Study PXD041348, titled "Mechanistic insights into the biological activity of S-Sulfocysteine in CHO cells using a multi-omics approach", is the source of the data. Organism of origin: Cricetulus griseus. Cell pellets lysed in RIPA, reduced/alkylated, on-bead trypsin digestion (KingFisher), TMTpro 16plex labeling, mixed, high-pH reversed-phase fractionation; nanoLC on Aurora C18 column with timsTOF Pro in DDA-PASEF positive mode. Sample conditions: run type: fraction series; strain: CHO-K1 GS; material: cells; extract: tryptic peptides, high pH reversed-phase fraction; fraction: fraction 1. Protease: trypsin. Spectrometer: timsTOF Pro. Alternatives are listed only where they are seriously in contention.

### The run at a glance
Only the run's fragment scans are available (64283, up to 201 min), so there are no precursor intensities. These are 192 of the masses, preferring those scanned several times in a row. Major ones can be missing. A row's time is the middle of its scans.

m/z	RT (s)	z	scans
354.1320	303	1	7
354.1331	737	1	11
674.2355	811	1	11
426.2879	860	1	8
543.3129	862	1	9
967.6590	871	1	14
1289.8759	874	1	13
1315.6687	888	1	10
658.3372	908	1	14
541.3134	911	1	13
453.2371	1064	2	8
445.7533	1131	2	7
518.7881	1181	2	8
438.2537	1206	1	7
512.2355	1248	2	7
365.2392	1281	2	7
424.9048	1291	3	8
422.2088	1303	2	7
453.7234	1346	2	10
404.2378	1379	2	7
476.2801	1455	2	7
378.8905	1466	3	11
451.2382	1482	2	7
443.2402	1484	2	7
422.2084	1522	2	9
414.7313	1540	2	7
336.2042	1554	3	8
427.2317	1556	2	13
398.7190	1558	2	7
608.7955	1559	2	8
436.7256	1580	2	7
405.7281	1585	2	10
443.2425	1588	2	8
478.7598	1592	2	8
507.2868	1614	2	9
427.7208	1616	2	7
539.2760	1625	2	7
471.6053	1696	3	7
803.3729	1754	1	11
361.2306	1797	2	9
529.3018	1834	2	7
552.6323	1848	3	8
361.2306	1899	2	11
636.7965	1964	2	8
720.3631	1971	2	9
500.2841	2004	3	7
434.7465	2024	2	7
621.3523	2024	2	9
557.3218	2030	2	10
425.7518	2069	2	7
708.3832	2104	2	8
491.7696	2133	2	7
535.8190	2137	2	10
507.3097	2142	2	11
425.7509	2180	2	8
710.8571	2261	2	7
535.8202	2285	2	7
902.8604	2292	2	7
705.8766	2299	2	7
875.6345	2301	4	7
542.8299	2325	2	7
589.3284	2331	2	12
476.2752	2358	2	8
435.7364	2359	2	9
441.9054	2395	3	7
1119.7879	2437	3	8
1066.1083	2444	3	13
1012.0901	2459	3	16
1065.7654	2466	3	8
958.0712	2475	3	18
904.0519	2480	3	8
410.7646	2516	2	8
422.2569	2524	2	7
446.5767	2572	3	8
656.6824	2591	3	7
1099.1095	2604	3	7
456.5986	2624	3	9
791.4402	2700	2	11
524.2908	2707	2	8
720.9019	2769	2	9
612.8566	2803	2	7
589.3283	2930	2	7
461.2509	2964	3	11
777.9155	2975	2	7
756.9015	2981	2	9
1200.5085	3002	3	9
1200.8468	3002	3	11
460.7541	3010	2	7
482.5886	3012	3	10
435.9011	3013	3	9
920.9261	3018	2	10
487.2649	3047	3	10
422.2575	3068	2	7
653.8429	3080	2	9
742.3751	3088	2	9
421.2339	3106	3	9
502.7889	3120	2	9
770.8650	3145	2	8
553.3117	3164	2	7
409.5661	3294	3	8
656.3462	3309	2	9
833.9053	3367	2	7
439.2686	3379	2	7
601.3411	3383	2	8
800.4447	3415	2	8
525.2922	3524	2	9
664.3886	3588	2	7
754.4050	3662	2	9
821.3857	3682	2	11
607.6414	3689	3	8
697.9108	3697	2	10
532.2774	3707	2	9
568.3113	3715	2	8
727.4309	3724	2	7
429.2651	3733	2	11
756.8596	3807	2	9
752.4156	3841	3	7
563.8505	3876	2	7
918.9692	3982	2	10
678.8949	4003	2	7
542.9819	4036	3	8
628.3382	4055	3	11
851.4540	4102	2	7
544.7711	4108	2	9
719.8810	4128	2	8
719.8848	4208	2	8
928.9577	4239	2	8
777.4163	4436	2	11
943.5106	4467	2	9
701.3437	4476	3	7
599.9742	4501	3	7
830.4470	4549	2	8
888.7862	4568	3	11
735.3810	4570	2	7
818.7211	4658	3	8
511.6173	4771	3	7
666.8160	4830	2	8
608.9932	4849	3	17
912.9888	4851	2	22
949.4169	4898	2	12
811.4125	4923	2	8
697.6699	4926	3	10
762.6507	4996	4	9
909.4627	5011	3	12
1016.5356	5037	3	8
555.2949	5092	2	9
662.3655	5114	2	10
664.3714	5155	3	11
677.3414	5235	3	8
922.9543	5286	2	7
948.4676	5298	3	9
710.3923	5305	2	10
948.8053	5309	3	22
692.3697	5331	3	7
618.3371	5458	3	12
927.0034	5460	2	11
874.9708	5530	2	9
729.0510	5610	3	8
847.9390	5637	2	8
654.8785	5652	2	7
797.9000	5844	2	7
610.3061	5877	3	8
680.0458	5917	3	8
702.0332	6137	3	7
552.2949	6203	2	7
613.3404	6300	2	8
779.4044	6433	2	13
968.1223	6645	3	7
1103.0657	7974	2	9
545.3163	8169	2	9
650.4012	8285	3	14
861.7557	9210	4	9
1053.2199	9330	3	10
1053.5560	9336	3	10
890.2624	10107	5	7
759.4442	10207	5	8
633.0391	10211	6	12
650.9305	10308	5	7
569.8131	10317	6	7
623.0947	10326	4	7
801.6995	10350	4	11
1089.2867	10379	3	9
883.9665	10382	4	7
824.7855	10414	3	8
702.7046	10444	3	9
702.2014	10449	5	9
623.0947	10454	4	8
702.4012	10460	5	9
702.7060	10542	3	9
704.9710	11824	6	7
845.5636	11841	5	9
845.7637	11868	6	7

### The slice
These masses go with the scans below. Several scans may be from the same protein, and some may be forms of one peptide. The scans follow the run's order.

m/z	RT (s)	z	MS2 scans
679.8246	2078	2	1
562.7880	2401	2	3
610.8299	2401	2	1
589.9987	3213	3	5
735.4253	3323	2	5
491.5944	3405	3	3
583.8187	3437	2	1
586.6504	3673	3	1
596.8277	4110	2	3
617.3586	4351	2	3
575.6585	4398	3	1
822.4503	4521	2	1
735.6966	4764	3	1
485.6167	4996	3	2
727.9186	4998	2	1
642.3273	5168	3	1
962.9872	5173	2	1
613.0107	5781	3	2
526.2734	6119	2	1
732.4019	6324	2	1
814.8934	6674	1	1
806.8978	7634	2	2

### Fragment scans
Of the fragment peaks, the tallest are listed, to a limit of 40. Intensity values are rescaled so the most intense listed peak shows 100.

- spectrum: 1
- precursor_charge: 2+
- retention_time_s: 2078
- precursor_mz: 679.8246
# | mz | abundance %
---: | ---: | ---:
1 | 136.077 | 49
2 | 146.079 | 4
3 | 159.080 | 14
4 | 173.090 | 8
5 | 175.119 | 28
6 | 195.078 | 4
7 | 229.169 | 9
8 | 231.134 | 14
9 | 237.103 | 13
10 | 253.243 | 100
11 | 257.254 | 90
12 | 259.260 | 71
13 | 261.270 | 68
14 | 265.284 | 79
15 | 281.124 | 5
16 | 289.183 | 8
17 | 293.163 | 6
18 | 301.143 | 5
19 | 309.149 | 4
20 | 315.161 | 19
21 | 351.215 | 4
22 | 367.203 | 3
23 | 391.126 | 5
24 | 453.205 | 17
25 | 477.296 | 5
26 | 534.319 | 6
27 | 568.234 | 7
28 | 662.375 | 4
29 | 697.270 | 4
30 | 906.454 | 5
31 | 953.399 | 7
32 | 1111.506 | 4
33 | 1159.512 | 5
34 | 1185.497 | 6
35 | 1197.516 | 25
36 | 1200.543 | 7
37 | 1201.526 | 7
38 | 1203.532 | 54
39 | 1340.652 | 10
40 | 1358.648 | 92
Annotation:
y1+ +R: 175.119
y3+ +YD: 453.205
y4+ +D: 568.234
y5+ +E: 697.270
y8+ +AGQ: 953.399
b2+ +[TMTpro]-TA: 477.296
b3+ +G: 534.319
b4+ +Q: 662.375
b6+ +ED: 906.454
precursor+: 1358.648
immonium Y: 136.077
Top candidate: [TMTpro]-TAGQEDYDR (0.95)

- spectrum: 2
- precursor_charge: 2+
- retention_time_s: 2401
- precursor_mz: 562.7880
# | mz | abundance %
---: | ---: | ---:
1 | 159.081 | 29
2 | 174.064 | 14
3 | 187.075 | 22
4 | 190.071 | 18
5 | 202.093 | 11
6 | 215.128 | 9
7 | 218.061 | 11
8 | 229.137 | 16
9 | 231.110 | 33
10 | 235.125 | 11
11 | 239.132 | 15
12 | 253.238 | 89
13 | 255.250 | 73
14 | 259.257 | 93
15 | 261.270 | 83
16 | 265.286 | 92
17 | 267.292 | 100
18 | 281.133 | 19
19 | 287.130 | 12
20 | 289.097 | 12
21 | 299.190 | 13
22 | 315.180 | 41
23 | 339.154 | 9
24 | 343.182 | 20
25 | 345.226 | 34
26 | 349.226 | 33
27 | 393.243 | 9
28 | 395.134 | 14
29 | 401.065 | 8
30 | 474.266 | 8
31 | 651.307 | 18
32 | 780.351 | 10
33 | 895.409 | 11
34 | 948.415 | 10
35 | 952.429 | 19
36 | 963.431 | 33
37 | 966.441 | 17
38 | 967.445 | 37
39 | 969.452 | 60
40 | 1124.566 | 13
Annotation:
y3+ +LGR: 345.226
y4+ +E: 474.266
b3+ +[TMTpro]-C[Carbamidomethyl]GE: 651.307
b4+ +E: 780.351
precursor+: 1124.566
Top candidate: [TMTpro]-C[Carbamidomethyl]GEELGR (0.90)

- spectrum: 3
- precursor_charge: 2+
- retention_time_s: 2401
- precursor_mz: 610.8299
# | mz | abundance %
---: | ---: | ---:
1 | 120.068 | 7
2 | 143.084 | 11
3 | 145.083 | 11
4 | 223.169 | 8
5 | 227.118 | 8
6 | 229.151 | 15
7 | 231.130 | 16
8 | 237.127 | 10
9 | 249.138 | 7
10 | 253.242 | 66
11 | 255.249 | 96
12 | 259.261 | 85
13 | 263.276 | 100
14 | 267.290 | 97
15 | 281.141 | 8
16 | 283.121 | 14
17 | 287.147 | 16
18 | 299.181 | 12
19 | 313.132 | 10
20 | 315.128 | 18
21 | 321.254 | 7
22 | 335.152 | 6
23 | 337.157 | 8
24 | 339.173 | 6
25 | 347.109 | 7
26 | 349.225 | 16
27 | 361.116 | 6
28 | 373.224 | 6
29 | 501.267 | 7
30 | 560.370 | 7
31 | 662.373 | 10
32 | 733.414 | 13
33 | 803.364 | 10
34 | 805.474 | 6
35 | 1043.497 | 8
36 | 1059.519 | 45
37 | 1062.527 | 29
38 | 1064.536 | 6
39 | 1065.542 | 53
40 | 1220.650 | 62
Annotation:
y7+: 803.364
b3+ +[TMTpro]-IAA: 560.370
precursor+: 1220.650
Top candidate: [TMTpro]-IAANEENR (0.40)

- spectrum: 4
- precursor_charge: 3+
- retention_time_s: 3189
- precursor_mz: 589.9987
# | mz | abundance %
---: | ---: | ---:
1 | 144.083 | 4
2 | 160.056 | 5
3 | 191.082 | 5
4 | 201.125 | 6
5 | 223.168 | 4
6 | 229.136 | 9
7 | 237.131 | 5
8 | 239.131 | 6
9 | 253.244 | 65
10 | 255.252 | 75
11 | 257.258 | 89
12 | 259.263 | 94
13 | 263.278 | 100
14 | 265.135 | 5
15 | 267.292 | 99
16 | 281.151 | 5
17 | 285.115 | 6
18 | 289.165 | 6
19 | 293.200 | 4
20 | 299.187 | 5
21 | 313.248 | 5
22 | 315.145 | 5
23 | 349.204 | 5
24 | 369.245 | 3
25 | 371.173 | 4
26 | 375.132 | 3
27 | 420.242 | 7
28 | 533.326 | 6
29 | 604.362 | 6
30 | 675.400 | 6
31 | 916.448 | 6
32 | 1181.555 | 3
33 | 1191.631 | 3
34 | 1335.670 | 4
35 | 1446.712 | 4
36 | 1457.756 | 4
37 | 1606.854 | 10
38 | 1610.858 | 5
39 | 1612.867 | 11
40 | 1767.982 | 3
Annotation:
b1+ +[TMTpro]-D: 420.242
b2+ +I: 533.326
b3+ +A: 604.362
b4+ +A: 675.400
precursor+: 1767.982
Top candidate: [TMTpro]-DIAANEENRK[TMTpro] (0.90)

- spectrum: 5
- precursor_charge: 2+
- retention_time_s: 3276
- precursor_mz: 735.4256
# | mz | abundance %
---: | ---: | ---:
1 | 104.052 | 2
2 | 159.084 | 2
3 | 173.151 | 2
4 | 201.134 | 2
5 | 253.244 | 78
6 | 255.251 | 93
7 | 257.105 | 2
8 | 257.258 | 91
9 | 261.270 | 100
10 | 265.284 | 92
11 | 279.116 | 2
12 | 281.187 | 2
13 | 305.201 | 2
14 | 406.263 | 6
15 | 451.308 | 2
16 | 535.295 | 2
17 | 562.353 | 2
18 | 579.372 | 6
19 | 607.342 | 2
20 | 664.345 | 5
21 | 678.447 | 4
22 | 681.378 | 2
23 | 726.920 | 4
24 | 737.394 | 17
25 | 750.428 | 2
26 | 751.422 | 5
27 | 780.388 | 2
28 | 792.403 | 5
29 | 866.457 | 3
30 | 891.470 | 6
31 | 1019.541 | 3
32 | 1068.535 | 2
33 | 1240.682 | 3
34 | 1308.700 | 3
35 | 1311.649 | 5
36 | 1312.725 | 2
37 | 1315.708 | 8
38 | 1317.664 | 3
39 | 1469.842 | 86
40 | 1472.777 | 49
Annotation:
y2+ +QK[TMTpro]: 579.372
y3+ +V: 678.447
b1+ +[TMTpro]-T: 406.263
b2+ +E: 535.295
b3+ +E: 664.345
b4+ +Q: 792.403
b5+ +V: 891.470
b6+ +Q: 1019.541
y2-NH3+: 562.353
precursor-NH3++: 726.920
precursor+: 1469.842
Top candidate: [TMTpro]-TEEQVQK[TMTpro] (0.90)

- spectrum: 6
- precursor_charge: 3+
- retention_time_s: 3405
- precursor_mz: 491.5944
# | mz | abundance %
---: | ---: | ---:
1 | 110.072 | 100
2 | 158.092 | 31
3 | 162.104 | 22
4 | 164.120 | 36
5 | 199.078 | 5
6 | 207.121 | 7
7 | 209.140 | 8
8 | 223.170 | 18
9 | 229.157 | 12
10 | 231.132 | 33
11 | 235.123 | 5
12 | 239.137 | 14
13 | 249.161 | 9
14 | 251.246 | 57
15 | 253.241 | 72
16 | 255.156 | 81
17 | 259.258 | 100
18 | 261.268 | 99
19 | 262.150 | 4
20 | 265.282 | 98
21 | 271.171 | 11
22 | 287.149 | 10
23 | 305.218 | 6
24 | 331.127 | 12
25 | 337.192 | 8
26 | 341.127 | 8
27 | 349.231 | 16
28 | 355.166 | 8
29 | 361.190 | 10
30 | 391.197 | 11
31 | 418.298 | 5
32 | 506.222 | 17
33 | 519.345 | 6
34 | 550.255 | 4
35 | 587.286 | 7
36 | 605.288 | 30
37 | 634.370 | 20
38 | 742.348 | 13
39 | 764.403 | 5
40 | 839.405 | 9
Annotation:
y2+ +SR: 262.150
y3+ +E: 391.197
y4+ +D: 506.222
y5+ +V: 605.288
y6+ +H: 742.348
y7+ +P: 839.405
b1+ +[TMTpro]-L: 418.298
b2+ +T: 519.345
b3+ +D: 634.370
y1-NH3+: 158.092
y5-H2O+: 587.286
immonium H: 110.072
Top candidate: [TMTpro]-LTDPHVDESR (0.99)

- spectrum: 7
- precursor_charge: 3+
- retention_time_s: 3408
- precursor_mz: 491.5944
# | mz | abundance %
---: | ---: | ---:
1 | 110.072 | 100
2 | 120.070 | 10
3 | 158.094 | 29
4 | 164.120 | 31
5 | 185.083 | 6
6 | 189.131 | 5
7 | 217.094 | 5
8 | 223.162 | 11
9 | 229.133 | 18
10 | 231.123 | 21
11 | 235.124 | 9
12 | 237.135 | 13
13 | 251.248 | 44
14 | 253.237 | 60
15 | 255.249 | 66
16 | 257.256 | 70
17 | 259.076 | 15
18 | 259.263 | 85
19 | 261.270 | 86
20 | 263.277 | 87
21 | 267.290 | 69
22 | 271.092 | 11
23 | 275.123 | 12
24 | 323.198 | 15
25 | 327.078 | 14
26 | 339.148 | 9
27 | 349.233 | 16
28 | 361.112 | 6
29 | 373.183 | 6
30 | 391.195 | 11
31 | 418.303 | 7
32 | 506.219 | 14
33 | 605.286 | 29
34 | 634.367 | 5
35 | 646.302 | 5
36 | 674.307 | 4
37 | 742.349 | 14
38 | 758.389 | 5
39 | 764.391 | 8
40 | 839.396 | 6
The same precursor as scan 6 and at about the same time. Recurring here: scan 6's b1+, b3+, y3+, y4+, y5+, y6+ and y7+.
Annotation:
y3+ +ESR: 391.195
y4+ +D: 506.219
y5+ +V: 605.286
y6+ +H: 742.349
y7+ +P: 839.396
b1+ +[TMTpro]-L: 418.303
b3+ +TD: 634.367
y1-NH3+: 158.094
y3-H2O+: 373.183
immonium H: 110.072
Top candidate: [TMTpro]-LTDPHVDESR (0.99)

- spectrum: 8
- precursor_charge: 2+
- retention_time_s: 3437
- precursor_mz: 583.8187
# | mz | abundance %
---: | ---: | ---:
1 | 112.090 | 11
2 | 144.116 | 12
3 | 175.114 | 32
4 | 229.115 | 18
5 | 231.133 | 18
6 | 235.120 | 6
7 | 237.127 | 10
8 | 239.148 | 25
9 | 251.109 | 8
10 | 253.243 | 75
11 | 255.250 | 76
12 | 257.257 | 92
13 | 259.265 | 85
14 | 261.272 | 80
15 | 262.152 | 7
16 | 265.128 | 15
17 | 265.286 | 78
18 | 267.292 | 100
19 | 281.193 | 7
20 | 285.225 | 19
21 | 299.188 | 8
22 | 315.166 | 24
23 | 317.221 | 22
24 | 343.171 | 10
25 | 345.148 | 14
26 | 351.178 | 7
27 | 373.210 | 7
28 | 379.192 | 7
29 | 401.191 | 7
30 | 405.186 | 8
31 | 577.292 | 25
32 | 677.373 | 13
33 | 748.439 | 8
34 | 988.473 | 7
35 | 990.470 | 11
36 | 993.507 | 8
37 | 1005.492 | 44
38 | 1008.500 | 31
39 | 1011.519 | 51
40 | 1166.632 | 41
Annotation:
y2+ +SR: 262.152
y5+ +SVE: 577.292
b4+: 677.373
precursor+: 1166.632
Top candidate: [TMTpro]-GLDSVESR (0.70)

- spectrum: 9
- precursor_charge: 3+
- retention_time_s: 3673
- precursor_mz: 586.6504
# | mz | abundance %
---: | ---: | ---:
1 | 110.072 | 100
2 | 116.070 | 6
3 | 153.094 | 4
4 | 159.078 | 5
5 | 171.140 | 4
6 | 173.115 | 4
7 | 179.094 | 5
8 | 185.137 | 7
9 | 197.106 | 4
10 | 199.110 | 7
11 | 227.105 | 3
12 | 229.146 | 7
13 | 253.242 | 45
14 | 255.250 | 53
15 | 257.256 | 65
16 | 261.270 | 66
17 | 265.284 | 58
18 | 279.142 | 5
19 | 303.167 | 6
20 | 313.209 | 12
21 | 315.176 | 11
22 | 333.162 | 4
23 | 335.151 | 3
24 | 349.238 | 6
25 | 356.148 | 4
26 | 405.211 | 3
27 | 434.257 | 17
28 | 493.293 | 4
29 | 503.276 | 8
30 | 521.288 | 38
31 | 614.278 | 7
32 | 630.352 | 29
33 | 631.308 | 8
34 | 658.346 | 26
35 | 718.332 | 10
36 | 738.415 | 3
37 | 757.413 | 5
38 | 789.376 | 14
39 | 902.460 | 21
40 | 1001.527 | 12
Annotation:
y3+ +ETR: 405.211
y5+ +PE: 631.308
y6+ +S: 718.332
y7+ +A: 789.376
y8+ +L: 902.460
y9+ +V: 1001.527
b1+ +[TMTpro]-E: 434.257
b2+ +S: 521.288
b3+ +H: 658.346
b4+ +V: 757.413
y5-NH3+: 614.278
b2-H2O+: 503.276
a2+: 493.293
a3+: 630.352
int(AS): 159.078
int(PE): 227.105
int(PEE): 356.148
immonium H: 110.072
Top candidate: [TMTpro]-ESHVVLASPEETR (0.99)

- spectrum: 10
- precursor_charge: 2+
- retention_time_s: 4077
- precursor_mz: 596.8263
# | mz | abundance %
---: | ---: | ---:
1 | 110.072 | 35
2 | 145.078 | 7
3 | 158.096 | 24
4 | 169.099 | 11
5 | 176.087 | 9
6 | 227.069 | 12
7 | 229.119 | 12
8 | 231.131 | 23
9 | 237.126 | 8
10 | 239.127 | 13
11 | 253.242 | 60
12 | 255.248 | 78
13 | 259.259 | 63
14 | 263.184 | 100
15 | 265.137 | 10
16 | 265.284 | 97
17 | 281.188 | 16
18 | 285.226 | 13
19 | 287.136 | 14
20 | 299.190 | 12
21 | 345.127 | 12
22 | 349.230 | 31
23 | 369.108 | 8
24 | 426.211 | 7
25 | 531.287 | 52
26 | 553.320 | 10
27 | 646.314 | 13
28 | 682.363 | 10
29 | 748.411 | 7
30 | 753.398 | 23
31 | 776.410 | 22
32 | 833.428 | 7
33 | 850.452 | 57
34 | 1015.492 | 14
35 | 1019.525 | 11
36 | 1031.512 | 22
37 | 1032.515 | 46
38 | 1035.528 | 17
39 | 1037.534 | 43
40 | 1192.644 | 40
Annotation:
y4+: 531.287
y5+ +D: 646.314
b4+: 776.410
a4+: 748.411
precursor+: 1192.644
Top candidate: [TMTpro]-LEDNELR (0.65)

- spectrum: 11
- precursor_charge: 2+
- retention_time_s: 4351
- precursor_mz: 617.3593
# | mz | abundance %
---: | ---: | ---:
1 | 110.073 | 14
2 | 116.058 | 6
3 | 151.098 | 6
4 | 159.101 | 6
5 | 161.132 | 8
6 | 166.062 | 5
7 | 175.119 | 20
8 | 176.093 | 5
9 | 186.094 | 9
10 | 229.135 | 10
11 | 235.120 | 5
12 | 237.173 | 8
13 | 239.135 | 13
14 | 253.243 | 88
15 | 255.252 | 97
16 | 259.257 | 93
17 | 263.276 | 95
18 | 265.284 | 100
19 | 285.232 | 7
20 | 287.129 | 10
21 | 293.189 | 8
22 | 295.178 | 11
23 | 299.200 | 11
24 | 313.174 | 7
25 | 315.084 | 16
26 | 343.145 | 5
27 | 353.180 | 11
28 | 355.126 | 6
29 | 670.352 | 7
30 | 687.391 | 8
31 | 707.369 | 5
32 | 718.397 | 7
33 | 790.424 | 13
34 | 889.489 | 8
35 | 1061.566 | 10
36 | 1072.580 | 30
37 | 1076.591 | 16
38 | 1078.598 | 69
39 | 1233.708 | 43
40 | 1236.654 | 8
Annotation:
y1+ +R: 175.119
y6+: 687.391
b4+: 790.424
b5+ +V: 889.489
y6-NH3+: 670.352
precursor+: 1233.708
Top candidate: [TMTpro]-LENEVVAR (0.90)

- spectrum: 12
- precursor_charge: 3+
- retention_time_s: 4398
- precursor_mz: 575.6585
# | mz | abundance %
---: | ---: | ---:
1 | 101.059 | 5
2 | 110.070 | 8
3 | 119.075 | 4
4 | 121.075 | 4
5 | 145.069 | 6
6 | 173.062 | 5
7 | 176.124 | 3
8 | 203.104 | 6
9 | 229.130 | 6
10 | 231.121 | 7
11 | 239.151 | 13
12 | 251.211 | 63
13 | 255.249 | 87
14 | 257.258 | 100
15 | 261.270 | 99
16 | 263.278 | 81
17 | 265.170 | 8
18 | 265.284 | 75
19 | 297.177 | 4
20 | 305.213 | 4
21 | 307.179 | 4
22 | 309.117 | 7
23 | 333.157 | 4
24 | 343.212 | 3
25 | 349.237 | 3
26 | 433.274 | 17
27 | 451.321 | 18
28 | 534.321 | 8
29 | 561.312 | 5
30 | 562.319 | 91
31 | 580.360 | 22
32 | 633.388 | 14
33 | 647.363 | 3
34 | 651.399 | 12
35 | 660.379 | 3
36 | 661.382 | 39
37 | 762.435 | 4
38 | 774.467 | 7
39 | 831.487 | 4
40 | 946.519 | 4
Annotation:
y1+ +K[TMTpro]: 451.321
y2+ +E: 580.360
y3+ +A: 651.399
b1+ +[TMTpro]-Q: 433.274
b2+ +E: 562.319
b3+ +V: 661.382
b4+ +I: 774.467
b5+ +G: 831.487
b6+ +D: 946.519
y4-NH3+: 762.435
a2+: 534.321
a3+: 633.388
tag ion: 305.213
Top candidate: [TMTpro]-QEVIGDQAEK[TMTpro] (0.99)

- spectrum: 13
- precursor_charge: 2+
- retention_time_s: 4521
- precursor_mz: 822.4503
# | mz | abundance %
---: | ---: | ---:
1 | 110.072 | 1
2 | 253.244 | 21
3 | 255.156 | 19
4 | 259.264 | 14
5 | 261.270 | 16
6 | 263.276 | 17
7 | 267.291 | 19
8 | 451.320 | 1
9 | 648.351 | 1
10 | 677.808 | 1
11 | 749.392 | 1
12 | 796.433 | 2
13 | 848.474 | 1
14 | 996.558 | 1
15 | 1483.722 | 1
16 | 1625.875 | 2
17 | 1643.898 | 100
Annotation: -
Top candidate: none found

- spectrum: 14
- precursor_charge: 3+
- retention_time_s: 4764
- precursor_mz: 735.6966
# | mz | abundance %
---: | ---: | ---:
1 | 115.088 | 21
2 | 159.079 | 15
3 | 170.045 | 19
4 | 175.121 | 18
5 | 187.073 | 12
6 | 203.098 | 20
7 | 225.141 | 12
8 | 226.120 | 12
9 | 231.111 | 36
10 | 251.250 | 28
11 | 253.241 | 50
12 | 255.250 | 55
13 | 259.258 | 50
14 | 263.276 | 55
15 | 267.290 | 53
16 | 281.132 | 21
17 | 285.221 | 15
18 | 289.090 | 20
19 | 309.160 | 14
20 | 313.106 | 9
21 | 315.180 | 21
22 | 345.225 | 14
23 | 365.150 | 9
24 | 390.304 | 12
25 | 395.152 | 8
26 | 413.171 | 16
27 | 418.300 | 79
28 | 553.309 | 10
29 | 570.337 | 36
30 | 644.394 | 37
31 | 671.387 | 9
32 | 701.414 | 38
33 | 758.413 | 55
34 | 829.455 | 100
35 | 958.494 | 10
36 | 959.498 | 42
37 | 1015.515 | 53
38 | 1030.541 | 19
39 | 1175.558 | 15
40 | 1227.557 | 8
Annotation:
y1+ +R: 175.121
y3+ +AV: 345.225
y5+ +PQ: 570.337
y6+ +T: 671.387
y7+ +S: 758.413
y8+ +A: 829.455
y9+ +E: 958.494
y10+ +G: 1015.515
y11+ +C[Carbamidomethyl]: 1175.558
b1+ +[TMTpro]-I: 418.300
b3+ +PE: 644.394
b4+ +G: 701.414
b6+ +EE: 959.498
b7+ +A: 1030.541
y5-NH3+: 553.309
a1+: 390.304
int(EG): 187.073
int(PQ): 226.120
Top candidate: [TMTpro]-IPEGEEAC[Carbamidomethyl]GEASTPQAVR (0.99)

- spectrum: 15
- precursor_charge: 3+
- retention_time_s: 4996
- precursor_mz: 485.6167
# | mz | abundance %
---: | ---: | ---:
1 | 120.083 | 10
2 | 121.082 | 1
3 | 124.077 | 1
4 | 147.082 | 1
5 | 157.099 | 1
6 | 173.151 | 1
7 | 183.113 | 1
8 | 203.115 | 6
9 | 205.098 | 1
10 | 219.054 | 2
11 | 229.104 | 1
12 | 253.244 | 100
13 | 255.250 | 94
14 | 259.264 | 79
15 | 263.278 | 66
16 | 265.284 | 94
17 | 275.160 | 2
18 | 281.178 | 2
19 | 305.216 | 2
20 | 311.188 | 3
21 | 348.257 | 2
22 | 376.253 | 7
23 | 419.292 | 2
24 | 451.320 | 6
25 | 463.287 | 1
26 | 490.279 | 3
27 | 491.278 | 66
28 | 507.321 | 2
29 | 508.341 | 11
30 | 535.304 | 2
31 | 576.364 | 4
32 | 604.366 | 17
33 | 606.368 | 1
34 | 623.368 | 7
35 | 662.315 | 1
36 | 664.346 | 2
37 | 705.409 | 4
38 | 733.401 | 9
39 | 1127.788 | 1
Annotation:
y1+ +K[TMTpro]: 451.320
y2+ +G: 508.341
y3+ +D: 623.368
b1+ +[TMTpro]-A: 376.253
b2+ +D: 491.278
b3+ +I: 604.366
b4+ +E: 733.401
y4-NH3+: 705.409
a1+: 348.257
a2+: 463.287
a3+: 576.364
tag ion: 305.216
Top candidate: [TMTpro]-ADIEVDGK[TMTpro] (0.99)

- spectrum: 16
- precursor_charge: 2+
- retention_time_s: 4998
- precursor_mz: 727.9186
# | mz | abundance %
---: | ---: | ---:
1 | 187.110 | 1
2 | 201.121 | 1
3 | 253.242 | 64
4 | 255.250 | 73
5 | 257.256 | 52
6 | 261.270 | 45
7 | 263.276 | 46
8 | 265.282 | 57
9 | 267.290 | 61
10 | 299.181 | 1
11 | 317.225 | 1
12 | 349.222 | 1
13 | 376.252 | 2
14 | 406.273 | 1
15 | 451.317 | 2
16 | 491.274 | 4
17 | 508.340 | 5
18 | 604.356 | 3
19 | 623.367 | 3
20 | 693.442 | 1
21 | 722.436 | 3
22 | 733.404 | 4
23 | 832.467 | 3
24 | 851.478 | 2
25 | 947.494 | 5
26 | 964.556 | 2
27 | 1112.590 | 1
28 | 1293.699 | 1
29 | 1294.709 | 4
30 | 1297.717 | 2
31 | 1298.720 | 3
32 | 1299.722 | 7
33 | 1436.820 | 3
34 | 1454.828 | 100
Same neutral mass as scan 15, at another charge and at about the same time. Shared peaks include that scan's b1+, b2+, b3+, b4+, y1+, y2+ and y3+.
Annotation:
y1+ +K[TMTpro]: 451.317
y2+ +G: 508.340
y3+ +D: 623.367
y4+ +V: 722.436
y5+ +E: 851.478
y6+ +I: 964.556
b1+ +[TMTpro]-A: 376.252
b2+ +D: 491.274
b3+ +I: 604.356
b4+ +E: 733.404
b5+ +V: 832.467
b6+ +D: 947.494
precursor+: 1454.828
Top candidate: [TMTpro]-ADIEVDGK[TMTpro] (0.90)

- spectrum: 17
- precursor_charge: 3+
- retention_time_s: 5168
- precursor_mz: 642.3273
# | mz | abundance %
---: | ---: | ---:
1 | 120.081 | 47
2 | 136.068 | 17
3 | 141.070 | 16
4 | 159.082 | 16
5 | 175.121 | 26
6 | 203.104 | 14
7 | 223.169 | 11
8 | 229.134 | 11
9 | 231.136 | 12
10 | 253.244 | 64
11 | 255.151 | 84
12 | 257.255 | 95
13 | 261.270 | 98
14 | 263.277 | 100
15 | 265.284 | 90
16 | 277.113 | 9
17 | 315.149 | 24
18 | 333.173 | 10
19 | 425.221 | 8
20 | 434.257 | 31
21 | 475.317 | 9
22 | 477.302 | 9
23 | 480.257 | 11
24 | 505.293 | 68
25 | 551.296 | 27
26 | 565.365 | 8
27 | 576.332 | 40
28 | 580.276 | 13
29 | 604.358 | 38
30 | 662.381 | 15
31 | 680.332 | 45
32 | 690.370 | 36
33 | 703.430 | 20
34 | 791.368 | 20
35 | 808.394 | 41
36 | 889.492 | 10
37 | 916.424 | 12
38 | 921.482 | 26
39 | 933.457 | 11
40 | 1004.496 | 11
Annotation:
y1+ +R: 175.121
y4+ +GTF: 480.257
y5+ +A: 551.296
y6+ +E: 680.332
y7+ +Q: 808.394
y8+ +L: 921.482
b1+ +[TMTpro]-E: 434.257
b2+ +A: 505.293
b3+ +A: 576.332
b4+ +N: 690.370
b6+ +QD: 933.457
b7+ +A: 1004.496
y7-NH3+: 791.368
b6-NH3+: 916.424
a2+: 477.302
a4+: 662.381
immonium F: 120.081
Top candidate: [TMTpro]-EAANQDALQEAGTFR (0.99)

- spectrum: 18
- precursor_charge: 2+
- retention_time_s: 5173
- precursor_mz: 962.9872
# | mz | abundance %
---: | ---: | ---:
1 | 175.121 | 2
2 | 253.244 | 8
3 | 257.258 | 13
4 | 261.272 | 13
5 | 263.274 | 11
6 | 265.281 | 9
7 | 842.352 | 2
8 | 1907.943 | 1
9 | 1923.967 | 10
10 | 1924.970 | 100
Annotation:
y1+ +R: 175.121
precursor+: 1924.970
Top candidate: [TMTpro]-EAANQDALQEAGTFR (0.60)

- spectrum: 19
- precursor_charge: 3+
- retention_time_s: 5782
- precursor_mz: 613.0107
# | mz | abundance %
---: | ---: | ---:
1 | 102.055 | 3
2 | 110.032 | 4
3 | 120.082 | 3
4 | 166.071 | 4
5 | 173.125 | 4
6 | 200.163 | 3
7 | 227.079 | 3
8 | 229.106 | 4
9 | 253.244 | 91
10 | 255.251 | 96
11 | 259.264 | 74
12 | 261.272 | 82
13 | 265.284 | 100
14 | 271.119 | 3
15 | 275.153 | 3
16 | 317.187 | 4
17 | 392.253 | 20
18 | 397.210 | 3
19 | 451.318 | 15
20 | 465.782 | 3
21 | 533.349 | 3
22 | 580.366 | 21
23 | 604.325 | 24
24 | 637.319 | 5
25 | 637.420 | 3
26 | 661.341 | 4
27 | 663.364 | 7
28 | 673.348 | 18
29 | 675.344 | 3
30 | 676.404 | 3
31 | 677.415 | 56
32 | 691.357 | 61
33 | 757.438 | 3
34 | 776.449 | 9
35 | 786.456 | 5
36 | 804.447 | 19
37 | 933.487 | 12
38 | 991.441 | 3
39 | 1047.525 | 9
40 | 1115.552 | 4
Annotation:
y1+ +K[TMTpro]: 451.318
y2+ +E: 580.366
y3+ +P: 677.415
b1+ +[TMTpro]-S: 392.253
b3+ +PD: 604.325
b4+ +S: 691.357
b5+ +L: 804.447
b6+ +E: 933.487
b7+ +N: 1047.525
b4-H2O+: 673.348
a4+: 663.364
a5+: 776.449
immonium E: 102.055
Top candidate: [TMTpro]-SPDSLENIPEK[TMTpro] (0.99)

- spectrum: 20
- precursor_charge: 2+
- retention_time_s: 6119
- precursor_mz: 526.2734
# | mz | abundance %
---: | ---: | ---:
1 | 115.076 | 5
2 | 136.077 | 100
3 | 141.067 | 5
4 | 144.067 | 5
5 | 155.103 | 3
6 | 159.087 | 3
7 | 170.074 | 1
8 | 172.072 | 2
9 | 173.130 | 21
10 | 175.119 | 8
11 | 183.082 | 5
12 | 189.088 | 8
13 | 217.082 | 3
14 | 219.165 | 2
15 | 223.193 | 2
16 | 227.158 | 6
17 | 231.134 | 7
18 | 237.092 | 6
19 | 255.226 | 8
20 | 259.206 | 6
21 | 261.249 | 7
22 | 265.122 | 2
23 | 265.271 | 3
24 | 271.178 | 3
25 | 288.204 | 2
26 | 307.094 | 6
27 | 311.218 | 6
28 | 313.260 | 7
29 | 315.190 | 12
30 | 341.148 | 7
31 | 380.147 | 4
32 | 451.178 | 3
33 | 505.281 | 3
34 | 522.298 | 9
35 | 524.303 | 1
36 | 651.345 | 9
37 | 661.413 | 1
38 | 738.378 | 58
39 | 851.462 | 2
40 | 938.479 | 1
Annotation:
y1+ +R: 175.119
y2+ +L: 288.204
y4+ +YA: 522.298
y5+ +E: 651.345
y6+ +S: 738.378
y7+ +I: 851.462
y2-NH3+: 271.178
y4-NH3+: 505.281
int(SE-CO): 189.088
int(SE): 217.082
int(SEY): 380.147
immonium Y: 136.077
Top candidate: [Acetyl]-ASISEYALR (0.99)

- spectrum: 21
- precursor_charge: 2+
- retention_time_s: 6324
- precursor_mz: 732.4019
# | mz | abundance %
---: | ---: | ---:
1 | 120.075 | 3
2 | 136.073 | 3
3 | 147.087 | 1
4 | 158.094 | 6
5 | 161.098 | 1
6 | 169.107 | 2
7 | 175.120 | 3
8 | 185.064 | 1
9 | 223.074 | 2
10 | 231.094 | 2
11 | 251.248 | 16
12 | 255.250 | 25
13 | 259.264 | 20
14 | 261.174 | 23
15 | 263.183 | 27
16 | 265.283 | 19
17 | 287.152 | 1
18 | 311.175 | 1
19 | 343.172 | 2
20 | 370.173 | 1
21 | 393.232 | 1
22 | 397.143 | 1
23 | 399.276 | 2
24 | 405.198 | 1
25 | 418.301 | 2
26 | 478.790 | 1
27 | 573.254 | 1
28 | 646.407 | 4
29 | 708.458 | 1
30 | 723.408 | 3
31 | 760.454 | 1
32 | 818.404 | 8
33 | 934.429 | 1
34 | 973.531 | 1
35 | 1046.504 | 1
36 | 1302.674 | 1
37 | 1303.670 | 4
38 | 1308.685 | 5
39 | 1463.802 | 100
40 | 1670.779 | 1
Annotation:
y1+ +R: 175.120
y7+: 818.404
y9+ +LD: 1046.504
b1+ +[TMTpro]-I: 418.301
b3+ +LD: 646.407
b4+ +N: 760.454
y1-NH3+: 158.094
y3-H2O+: 343.172
y5-H2O+: 573.254
precursor-H2O++: 723.408
precursor+: 1463.802
Top candidate: [TMTpro]-ILDNITEEGR (0.90)

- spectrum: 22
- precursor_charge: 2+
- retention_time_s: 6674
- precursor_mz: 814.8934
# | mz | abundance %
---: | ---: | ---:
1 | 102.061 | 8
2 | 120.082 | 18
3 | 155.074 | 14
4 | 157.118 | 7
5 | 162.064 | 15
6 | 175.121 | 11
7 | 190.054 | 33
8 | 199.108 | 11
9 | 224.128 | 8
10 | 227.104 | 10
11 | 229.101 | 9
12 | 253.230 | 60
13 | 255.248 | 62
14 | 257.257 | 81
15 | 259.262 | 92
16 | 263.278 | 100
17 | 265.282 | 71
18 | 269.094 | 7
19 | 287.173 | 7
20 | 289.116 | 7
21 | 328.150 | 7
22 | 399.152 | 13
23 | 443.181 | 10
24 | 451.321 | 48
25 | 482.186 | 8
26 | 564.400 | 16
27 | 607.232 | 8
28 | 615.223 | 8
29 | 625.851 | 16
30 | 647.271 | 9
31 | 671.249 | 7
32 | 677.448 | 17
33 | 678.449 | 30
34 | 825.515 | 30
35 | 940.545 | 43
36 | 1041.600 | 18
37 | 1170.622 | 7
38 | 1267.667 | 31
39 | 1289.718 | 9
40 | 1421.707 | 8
Annotation:
y1+ +K[TMTpro]: 451.321
y2+ +L: 564.400
y3+ +N: 678.449
y4+ +F: 825.515
y5+ +D: 940.545
y6+ +T: 1041.600
y7+ +E: 1170.622
y8+ +P: 1267.667
b1+ +[Acetyl]-M[Oxidation]: 190.054
y10-H2O+: 1421.707
int(PET): 328.150
int(DGPE): 399.152
int(PETD): 443.181
immonium F: 120.082
Top candidate: [Acetyl]-M[Oxidation]DGPETDFNLK[TMTpro] (0.99)

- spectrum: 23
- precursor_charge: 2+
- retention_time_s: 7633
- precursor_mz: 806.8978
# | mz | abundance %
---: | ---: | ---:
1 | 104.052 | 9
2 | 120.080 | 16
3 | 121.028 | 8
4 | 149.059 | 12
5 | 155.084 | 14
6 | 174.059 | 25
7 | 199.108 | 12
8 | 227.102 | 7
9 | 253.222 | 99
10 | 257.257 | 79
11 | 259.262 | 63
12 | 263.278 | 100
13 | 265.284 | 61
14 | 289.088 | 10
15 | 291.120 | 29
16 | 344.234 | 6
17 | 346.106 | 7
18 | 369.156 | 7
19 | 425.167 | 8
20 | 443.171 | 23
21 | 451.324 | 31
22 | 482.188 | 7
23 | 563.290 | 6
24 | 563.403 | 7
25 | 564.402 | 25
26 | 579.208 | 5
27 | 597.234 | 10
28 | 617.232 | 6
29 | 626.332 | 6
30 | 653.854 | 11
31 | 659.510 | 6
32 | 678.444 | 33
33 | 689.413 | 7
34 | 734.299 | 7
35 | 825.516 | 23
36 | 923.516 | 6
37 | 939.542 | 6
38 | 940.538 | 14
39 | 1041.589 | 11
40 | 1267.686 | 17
Against scan 22, this peptide measures about 15.99 Da lighter. The peaks in common include scan 22's y1+, y2+, y3+, y4+, y5+, y6+ and y8+. Moved by the same mass: scan 22's b1+ to 174.059.
Annotation:
y1+ +K[TMTpro]: 451.324
y2+ +L: 564.402
y3+ +N: 678.444
y4+ +F: 825.516
y5+ +D: 940.538
y6+ +T: 1041.589
y8+ +PE: 1267.686
b1+ +[Acetyl]-M: 174.059
b2+ +D: 289.088
b3+ +G: 346.106
y5-NH3+: 923.516
y9-H2O++: 653.854
immonium M: 104.052
immonium F: 120.080
Top candidate: [Acetyl]-MDGPETDFNLK[TMTpro] (0.99)

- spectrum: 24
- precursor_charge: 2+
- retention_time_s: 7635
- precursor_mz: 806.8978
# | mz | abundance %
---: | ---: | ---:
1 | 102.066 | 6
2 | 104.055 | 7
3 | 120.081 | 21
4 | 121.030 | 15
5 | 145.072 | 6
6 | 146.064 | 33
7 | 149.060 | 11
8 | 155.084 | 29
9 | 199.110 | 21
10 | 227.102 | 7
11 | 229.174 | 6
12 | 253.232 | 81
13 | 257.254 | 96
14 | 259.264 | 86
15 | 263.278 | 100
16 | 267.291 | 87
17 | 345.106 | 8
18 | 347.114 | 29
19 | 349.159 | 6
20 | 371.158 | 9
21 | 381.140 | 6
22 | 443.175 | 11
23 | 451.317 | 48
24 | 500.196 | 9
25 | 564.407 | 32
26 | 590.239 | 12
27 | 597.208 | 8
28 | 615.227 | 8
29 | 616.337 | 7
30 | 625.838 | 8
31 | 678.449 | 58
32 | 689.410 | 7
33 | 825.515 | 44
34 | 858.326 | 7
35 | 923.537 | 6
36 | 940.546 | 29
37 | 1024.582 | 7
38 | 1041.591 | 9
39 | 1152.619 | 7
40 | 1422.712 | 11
The same precursor as scan 23 and at about the same time. Recurring here: that scan's y1+, y2+, y3+, y4+, y5+ and y6+.
Annotation:
y1+ +K[TMTpro]: 451.317
y2+ +L: 564.407
y3+ +N: 678.449
y4+ +F: 825.515
y5+ +D: 940.546
y6+ +T: 1041.591
y7-H2O+: 1152.619
y8-NH3++: 625.838
y10-NH3+: 1422.712
a1+: 146.064
int(PETD): 443.175
immonium M: 104.055
immonium F: 120.081
Top candidate: [Acetyl]-MDGPETDFNLK[TMTpro] (0.99)

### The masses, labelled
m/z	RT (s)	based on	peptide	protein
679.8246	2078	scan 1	[TMTpro]-TAGQEDYDR	Transforming protein RhoA-like protein (A0A061I739)
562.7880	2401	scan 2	[TMTpro]-C[Carbamidomethyl]GEELGR	Psmd8
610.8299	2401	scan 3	[TMTpro]-IAANEENR (only a guess)	Sh3bgrl, if the peptide is right
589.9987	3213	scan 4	[TMTpro]-DIAANEENRK[TMTpro]	Sh3bgrl
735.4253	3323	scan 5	[TMTpro]-TEEQVQK[TMTpro]	CHD8
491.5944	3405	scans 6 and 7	[TMTpro]-LTDPHVDESR	Rnf213
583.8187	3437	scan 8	[TMTpro]-GLDSVESR (uncertain)	Rnf213, if the peptide is right
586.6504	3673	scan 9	[TMTpro]-ESHVVLASPEETR	Vasn
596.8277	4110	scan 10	[TMTpro]-LEDNELR (uncertain)	Vasn, if the peptide is right
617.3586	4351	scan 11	[TMTpro]-LENEVVAR	CHD8
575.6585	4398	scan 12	[TMTpro]-QEVIGDQAEK[TMTpro]	CHD8
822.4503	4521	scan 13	unassigned	-
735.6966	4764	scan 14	[TMTpro]-IPEGEEAC[Carbamidomethyl]GEASTPQAVR	Vasn
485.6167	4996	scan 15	[TMTpro]-ADIEVDGK[TMTpro]	Transforming protein RhoA-like protein (A0A061I739)
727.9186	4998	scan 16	[TMTpro]-ADIEVDGK[TMTpro]	Transforming protein RhoA-like protein (A0A061I739)
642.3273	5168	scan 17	[TMTpro]-EAANQDALQEAGTFR	Rnf213
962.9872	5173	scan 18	[TMTpro]-EAANQDALQEAGTFR (uncertain)	Rnf213, if the peptide is right
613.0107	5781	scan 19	[TMTpro]-SPDSLENIPEK[TMTpro]	Transforming protein RhoA-like protein (A0A061I739)
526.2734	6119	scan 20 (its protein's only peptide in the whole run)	[Acetyl]-ASISEYALR	Mrps33 (rests on one peptide)
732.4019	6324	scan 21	[TMTpro]-ILDNITEEGR	Rnf213
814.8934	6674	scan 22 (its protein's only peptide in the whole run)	[Acetyl]-M[Oxidation]DGPETDFNLK[TMTpro]	Cptp (rests on one peptide)
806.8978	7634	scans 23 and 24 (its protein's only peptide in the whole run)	[Acetyl]-MDGPETDFNLK[TMTpro]	Cptp (rests on one peptide)

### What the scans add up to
- Scans 1, 15, 16 and 19: 3 peptides of Transforming protein RhoA-like protein (H671_4g12612, A0A061I739). These scans cover residues 69-76, 85-93 and 113-123 of its 218 residues.
- Scans 5, 11 and 12: 3 peptides of Chromodomain-helicase-DNA-binding protein 8 (CHD8, A0A061IJY5). These scans cover residues 1169-1175, 1755-1764 and 2192-2199 of its 2745 residues.
- Scans 6, 7, 17 and 21: 3 peptides of E3 ubiquitin-protein ligase RNF213 (Rnf213, A0A9J7H2D3). These scans cover residues 1107-1116, 2049-2058 and 3619-3633 of its 5214 residues. Scans 8 and 18 may belong here too.
- Scans 9 and 14: 2 peptides of Vasorin (Vasn, G3HS71). These scans cover residues 316-328 and 544-561 of its 673 residues. Scan 10 may belong here too.